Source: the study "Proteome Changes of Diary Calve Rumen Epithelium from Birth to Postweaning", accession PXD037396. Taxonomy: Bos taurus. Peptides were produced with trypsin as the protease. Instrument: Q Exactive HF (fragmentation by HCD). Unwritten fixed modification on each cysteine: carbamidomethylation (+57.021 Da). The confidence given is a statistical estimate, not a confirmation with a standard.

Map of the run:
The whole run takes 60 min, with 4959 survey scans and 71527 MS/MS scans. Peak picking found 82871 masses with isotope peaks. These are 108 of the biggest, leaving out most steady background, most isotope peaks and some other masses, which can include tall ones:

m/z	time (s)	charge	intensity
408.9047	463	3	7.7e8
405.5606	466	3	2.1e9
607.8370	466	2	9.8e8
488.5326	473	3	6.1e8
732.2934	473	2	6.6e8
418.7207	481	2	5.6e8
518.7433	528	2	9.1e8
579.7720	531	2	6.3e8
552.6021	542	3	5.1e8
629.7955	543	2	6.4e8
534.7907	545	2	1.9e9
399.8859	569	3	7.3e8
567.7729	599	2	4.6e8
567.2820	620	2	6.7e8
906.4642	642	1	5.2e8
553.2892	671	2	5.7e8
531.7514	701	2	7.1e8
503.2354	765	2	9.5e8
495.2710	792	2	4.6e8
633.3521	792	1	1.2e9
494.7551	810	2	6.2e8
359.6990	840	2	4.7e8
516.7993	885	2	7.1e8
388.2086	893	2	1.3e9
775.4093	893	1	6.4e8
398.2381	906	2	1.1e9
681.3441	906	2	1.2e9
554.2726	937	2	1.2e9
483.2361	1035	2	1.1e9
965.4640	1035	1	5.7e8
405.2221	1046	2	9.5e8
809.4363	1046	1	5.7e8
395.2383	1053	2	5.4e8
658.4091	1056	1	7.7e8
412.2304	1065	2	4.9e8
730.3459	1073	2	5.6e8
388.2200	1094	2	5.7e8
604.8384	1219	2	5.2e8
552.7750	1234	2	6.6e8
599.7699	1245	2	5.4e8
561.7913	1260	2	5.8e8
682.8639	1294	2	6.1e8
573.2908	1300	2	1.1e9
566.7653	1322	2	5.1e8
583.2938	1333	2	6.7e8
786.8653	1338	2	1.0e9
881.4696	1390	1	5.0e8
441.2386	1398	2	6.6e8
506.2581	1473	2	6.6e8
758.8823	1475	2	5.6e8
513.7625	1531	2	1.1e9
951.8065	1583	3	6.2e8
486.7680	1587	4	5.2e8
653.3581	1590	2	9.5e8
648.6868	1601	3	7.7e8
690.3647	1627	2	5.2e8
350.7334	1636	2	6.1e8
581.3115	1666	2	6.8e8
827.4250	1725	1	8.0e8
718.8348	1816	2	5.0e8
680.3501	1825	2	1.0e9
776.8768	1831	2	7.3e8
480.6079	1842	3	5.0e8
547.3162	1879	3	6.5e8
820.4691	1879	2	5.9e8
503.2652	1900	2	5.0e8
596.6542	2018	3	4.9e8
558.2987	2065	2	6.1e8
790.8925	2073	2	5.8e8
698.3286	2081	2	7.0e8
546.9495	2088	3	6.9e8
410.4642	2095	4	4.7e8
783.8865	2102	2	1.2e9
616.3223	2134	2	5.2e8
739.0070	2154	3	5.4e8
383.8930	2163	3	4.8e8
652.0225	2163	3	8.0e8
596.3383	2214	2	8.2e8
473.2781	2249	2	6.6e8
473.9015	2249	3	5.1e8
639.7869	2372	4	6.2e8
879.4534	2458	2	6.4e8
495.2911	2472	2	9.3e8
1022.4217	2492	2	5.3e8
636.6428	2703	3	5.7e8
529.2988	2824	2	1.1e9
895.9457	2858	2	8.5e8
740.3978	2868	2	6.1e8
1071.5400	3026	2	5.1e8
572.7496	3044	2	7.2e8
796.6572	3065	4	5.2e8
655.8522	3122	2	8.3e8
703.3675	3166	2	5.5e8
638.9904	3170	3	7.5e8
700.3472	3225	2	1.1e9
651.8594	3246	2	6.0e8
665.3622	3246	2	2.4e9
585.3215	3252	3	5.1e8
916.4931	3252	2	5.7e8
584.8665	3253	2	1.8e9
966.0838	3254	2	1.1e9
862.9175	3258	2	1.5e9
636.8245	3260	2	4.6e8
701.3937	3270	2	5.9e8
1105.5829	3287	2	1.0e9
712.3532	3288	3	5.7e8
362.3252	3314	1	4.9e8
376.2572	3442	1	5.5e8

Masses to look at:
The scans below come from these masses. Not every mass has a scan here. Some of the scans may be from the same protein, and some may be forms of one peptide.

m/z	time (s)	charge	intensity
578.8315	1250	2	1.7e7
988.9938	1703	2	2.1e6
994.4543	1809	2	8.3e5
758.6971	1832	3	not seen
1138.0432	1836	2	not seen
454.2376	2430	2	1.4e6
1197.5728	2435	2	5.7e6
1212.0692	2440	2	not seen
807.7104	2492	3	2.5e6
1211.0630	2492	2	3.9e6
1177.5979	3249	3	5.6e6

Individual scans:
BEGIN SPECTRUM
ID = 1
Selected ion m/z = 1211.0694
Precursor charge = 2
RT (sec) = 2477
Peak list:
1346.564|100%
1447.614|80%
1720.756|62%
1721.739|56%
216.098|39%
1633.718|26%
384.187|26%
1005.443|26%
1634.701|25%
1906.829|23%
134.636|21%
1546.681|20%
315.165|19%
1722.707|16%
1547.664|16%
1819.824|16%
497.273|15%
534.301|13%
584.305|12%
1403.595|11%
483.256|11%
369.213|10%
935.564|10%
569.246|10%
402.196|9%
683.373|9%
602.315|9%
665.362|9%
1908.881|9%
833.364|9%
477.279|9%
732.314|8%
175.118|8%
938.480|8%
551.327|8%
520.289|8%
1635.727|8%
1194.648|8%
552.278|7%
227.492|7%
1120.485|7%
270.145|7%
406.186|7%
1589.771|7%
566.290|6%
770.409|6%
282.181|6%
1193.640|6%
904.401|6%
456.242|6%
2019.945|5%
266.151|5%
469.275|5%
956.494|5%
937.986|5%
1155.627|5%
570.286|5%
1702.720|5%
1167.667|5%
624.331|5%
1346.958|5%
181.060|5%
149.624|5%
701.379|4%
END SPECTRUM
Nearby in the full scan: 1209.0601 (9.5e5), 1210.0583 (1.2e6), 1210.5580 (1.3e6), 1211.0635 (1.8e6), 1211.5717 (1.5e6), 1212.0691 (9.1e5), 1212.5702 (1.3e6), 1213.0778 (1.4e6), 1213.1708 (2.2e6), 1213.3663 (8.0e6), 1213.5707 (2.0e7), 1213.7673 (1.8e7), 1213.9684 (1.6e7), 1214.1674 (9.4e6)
ID: SQVSLSVSSVTPEDTATYYCAR
Confidence in the match: 0.99
Source protein: a variant or close relative of Ig-like domain-containing protein (LOC104968484, G3N188)
Peak identities:
175.118 y1
216.098 b2
315.165 b3
384.187 b4-H2O
402.196 b4
406.186 y3
497.273 b5-H2O
569.246 y4
584.305 b6-H2O
602.315 b6
683.373 b7-H2O
701.379 b7
732.314 y5
770.409 b8-H2O
833.364 y6
904.401 y7
956.494 b10-H2O
1005.443 y8
1120.485 y9
1346.564 y11
1447.614 y12
1546.681 y13
1633.718 y14
1702.720 y15-H2O
1720.756 y15
1819.824 y16
1906.829 y17
2019.945 y18

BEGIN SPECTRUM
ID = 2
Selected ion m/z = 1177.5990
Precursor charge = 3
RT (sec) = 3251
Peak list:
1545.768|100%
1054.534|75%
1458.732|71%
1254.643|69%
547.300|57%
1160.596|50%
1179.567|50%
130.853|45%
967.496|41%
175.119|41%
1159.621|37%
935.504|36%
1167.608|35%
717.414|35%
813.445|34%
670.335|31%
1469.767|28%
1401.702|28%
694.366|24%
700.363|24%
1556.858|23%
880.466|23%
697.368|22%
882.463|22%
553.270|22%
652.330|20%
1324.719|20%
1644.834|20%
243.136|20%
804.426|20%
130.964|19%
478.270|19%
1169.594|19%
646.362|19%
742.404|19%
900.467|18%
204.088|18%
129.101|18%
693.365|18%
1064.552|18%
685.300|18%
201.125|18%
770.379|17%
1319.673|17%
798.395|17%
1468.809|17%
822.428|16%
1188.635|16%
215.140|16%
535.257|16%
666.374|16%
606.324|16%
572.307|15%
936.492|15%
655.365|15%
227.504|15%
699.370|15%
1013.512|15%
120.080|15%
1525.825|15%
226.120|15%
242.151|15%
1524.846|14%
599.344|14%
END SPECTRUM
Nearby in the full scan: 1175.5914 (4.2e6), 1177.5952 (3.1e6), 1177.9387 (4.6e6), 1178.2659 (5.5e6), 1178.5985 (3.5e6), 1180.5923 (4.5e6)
ID: ESGPSLVKPSQTLSLTCTVSGFSLSSYAVSWVR
Confidence in the match: 0.99
Source protein: Ig-like domain-containing protein (LOC104968484, G3N188)
Peak identities:
120.080 immonium F
175.119 y1
201.125 internal SL
215.140 internal TL
547.300 y4
553.270 b6-H2O
606.324 b12++
646.362 y5
652.330 b7-H2O
670.335 b7
697.368 b14-H2O++
717.414 y6
804.426 b16-H2O++
813.445 b16++
880.466 y7
967.496 y8
1054.534 y9
1160.596 y21++
1167.608 y10
1254.643 y11
1324.719 b13
1401.702 y12
1458.732 y13
1524.846 b15
1545.768 y14
1644.834 y15

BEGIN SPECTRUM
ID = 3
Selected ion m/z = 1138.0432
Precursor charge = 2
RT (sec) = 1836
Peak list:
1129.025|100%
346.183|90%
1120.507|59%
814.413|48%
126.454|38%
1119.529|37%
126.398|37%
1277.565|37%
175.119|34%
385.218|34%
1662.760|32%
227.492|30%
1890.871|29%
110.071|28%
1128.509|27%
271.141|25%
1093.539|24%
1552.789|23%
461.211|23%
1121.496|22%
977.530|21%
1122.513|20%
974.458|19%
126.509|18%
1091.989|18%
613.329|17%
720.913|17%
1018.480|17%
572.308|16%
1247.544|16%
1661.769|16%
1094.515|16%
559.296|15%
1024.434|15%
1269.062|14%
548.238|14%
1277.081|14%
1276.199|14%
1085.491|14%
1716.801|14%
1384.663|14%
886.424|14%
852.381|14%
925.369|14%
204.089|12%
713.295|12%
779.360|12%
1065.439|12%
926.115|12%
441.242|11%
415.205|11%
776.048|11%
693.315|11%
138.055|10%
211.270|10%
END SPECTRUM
ID: RLDVEGSELQEQMAEQQQR at M+1
Confidence in the match: 0.90
Source protein: Myosin heavy chain 14 (MYH14, A0AAA9S4Q7)
Peak identities:
175.119 y1
385.218 b3
559.296 y4
613.329 b5
886.424 b8
1018.480 y8
1129.025 p-NH3++
1384.663 b12
1661.769 y14
1662.760 y14 isotope

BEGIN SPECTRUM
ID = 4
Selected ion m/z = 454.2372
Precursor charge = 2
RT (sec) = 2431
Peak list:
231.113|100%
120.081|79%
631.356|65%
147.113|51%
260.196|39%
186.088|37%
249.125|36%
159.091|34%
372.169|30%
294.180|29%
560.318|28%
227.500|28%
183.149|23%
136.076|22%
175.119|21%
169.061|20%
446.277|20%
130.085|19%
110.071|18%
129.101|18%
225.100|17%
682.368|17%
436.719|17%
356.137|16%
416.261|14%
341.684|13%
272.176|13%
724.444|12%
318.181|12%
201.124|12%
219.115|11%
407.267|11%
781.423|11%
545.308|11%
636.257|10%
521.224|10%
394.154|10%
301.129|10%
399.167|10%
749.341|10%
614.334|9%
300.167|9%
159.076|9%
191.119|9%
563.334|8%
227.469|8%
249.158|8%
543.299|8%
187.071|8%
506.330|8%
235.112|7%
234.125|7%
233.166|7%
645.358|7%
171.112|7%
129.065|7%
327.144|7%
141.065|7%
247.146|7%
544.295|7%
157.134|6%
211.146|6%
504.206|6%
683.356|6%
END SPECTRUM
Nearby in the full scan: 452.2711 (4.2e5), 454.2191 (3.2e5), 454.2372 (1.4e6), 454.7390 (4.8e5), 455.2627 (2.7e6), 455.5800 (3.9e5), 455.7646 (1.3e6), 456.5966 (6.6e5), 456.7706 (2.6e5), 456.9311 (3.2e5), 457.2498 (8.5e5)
ID: EFANWLK
Confidence in the match: 0.99
Source protein: Urea transporter 1 (SLC14A1, Q5QF96)
Peak identities:
120.081 immonium F
129.101 y1-H2O
130.085 y1-NH3
147.113 y1
159.091 immonium W
249.125 a2
260.196 y2
372.169 internal ANW
446.277 y3
543.299 y4-NH3
560.318 y4
614.334 y5-NH3
631.356 y5

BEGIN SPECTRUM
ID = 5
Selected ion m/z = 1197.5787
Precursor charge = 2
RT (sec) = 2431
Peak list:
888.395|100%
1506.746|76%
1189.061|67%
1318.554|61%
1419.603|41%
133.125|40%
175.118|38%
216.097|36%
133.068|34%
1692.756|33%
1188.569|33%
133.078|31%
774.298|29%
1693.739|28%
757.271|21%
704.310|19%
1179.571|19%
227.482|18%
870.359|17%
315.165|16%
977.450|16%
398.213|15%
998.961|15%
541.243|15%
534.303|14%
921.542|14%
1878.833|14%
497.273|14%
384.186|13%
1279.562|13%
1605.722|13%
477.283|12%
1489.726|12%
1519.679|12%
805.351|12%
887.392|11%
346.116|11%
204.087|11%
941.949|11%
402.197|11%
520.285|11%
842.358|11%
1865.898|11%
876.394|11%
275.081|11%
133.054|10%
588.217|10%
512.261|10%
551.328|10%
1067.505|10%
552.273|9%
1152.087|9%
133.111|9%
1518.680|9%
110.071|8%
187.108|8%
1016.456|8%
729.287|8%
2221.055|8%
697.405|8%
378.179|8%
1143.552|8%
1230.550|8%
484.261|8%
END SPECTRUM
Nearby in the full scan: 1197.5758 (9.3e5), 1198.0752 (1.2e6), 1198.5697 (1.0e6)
ID: SQVSLLLSGVTSEDTATYYCAK at M+1
Confidence in the match: 0.90
Source protein: a variant or close relative of Ig-like domain-containing protein (LOC104968484, G3N188)
Peak identities:
216.097 b2
315.165 b3
378.179 y3
384.186 b4-H2O
402.197 b4
497.273 b5-H2O
541.243 y4
704.310 y5
805.351 y6
876.394 y7
1188.569 p-NH3++
1189.061 p-NH3++ isotope

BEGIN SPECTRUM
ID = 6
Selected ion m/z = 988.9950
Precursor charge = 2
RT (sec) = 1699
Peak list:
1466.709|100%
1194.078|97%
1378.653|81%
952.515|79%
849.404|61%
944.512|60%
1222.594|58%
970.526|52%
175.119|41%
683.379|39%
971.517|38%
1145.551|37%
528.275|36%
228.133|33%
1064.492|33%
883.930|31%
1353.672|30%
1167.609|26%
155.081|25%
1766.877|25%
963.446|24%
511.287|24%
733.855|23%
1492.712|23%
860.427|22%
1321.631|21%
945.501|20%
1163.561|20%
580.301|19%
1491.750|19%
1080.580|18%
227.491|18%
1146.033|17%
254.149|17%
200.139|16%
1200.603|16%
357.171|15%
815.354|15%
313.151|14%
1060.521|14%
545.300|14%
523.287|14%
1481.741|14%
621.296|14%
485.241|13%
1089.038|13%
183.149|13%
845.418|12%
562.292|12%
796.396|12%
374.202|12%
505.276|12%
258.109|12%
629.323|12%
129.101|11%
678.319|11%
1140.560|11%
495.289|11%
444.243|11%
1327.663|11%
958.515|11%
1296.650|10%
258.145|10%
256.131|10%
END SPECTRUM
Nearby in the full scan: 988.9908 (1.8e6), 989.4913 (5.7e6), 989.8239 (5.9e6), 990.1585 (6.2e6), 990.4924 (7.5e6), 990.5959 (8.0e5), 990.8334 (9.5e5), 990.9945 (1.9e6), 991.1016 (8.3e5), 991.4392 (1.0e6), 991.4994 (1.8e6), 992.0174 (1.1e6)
ID: NLEQLGGTVTNPGSSGTTSR at M+1
Confidence in the match: 0.90
Source protein: Syntaxin-binding protein 1 (STXBP2, F1MHC2)
Peak identities:
175.119 y1
200.139 a2
228.133 b2
258.145 internal GTV
313.151 internal TNP
849.404 y9
963.446 y10
1064.492 y11
1145.551 y12-H2O
1163.561 y12
1321.631 y14
1378.653 y15

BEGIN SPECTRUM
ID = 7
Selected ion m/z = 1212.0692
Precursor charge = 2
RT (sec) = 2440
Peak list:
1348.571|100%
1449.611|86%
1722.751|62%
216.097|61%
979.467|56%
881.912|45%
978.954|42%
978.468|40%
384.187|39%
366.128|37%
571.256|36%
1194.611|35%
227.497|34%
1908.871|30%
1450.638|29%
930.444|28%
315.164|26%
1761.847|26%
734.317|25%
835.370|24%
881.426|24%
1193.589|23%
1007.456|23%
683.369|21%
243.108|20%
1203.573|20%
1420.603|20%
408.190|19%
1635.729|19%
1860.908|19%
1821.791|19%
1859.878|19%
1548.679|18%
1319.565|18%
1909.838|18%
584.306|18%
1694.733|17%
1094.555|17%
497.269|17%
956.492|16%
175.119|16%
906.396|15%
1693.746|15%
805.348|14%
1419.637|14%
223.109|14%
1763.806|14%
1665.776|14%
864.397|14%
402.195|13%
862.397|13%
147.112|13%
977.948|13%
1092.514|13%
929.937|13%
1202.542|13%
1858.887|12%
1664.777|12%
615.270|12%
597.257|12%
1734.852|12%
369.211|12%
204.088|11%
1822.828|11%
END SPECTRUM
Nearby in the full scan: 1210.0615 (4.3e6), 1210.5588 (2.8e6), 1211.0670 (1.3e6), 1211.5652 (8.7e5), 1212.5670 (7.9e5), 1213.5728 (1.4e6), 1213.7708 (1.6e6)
ID: SQVSLSVSSVTPEDTATYYCTK
Confidence in the match: 0.99
Source protein: a variant or close relative of Ig-like domain-containing protein (LOC104968484, G3N188)
Peak identities:
147.112 y1
216.097 b2
315.164 b3
384.187 b4-H2O
402.195 b4
408.190 y3
497.269 b5-H2O
571.256 y4
584.306 b6-H2O
683.369 b7-H2O
734.317 y5
835.370 y6
906.396 y7
956.492 b10-H2O
1007.456 y8
1203.573 p-NH3++
1348.571 y11
1449.611 y12
1548.679 y13
1635.729 y14
1722.751 y15
1821.791 y16
1908.871 y17

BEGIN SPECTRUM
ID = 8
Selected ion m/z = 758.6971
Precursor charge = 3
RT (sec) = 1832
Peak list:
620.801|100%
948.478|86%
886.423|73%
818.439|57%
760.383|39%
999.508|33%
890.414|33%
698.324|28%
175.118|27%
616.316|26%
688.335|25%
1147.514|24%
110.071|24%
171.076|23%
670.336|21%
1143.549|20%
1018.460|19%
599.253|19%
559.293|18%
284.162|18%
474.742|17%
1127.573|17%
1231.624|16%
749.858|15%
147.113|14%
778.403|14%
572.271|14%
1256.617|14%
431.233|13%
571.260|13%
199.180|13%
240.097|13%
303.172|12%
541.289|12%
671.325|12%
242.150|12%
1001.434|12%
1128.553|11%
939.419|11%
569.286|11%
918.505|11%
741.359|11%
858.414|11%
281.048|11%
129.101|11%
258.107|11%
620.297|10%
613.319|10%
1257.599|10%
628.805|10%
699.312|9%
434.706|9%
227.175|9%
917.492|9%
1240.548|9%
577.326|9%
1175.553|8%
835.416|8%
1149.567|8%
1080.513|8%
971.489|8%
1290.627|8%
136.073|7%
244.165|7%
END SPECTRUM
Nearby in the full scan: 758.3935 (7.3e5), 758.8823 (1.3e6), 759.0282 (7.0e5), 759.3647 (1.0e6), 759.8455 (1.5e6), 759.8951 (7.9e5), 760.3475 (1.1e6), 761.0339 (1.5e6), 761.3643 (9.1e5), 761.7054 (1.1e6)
ID: RLDVEGSELQEQMAEQQQR
Confidence in the match: 0.99
Source protein: Myosin heavy chain 14 (MYH14, A0AAA9S4Q7)
Peak identities:
175.118 y1
303.172 y2
431.233 y3
434.706 b8-H2O++
559.293 y4
613.319 b5
620.297 b11-NH3++
628.805 b11++
670.336 y5-H2O
688.335 y5
741.359 y6-H2O
886.423 b8
890.414 y7
999.508 b9
1001.434 y8-NH3
1018.460 y8
1127.573 b10
1147.514 y9
1256.617 b11

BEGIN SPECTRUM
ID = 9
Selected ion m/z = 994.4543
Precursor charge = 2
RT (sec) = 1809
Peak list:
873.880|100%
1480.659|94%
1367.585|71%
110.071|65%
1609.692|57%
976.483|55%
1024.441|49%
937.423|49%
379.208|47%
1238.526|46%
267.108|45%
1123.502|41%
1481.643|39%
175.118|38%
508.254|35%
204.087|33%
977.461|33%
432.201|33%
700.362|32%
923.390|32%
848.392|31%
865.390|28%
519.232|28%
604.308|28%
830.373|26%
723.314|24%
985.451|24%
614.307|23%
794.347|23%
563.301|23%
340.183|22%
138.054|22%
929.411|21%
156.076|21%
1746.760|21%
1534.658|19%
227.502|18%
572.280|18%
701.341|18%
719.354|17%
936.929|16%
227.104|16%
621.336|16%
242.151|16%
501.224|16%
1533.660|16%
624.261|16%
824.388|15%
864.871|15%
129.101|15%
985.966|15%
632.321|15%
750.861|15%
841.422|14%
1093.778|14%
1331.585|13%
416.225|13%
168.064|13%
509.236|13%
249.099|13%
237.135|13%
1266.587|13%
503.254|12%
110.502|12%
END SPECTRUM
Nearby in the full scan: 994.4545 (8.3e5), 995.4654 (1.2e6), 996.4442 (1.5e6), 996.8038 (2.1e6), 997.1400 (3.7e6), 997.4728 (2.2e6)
ID: LQHELEDVTEASESMNR
Confidence in the match: 0.99
Source protein: Myosin heavy chain 14 (MYH14, A0AAA9S4Q7)
Peak identities:
110.071 immonium H
175.118 y1
242.151 b2
249.099 internal HE-H2O
267.108 internal HE
379.208 b3
508.254 b4
509.236 internal HELE
604.308 b5-NH3
621.336 b5
723.314 y6
794.347 y7
848.392 b7-NH3
864.871 y15-H2O++
865.390 b7
873.880 y15++
923.390 y8
929.411 y16-NH3++
985.451 p-H2O++
1024.441 y9
1123.502 y10
1238.526 y11
1367.585 y12
1480.659 y13
1609.692 y14
1746.760 y15

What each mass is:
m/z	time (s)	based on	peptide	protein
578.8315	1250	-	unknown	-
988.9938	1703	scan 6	NLEQLGGTVTNPGSSGTTSR at M+1	STXBP2
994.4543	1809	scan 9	LQHELEDVTEASESMNR	MYH14
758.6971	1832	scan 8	RLDVEGSELQEQMAEQQQR	MYH14
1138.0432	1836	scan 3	RLDVEGSELQEQMAEQQQR at M+1	MYH14
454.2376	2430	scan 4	EFANWLK	SLC14A1
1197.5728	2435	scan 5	SQVSLLLSGVTSEDTATYYCAK at M+1	a variant or close relative of Ig-like domain-containing protein (G3N188)
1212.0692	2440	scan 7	SQVSLSVSSVTPEDTATYYCTK	a variant or close relative of Ig-like domain-containing protein (G3N188)
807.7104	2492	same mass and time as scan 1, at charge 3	SQVSLSVSSVTPEDTATYYCAR	a variant or close relative of Ig-like domain-containing protein (G3N188)
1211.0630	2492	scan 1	SQVSLSVSSVTPEDTATYYCAR	a variant or close relative of Ig-like domain-containing protein (G3N188)
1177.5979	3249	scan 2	ESGPSLVKPSQTLSLTCTVSGFSLSSYAVSWVR	Ig-like domain-containing protein (G3N188)

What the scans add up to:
- Scans 1, 2, 5 and 7: 4 peptides of Ig-like domain-containing protein (LOC104968484, G3N188) or of its close relatives.
- Scans 3, 8 and 9: 2 peptides of Myosin heavy chain 14 (MYH14, A0AAA9S4Q7). These scans cover residues 1171-1189 and 2015-2031 of its 2093 residues.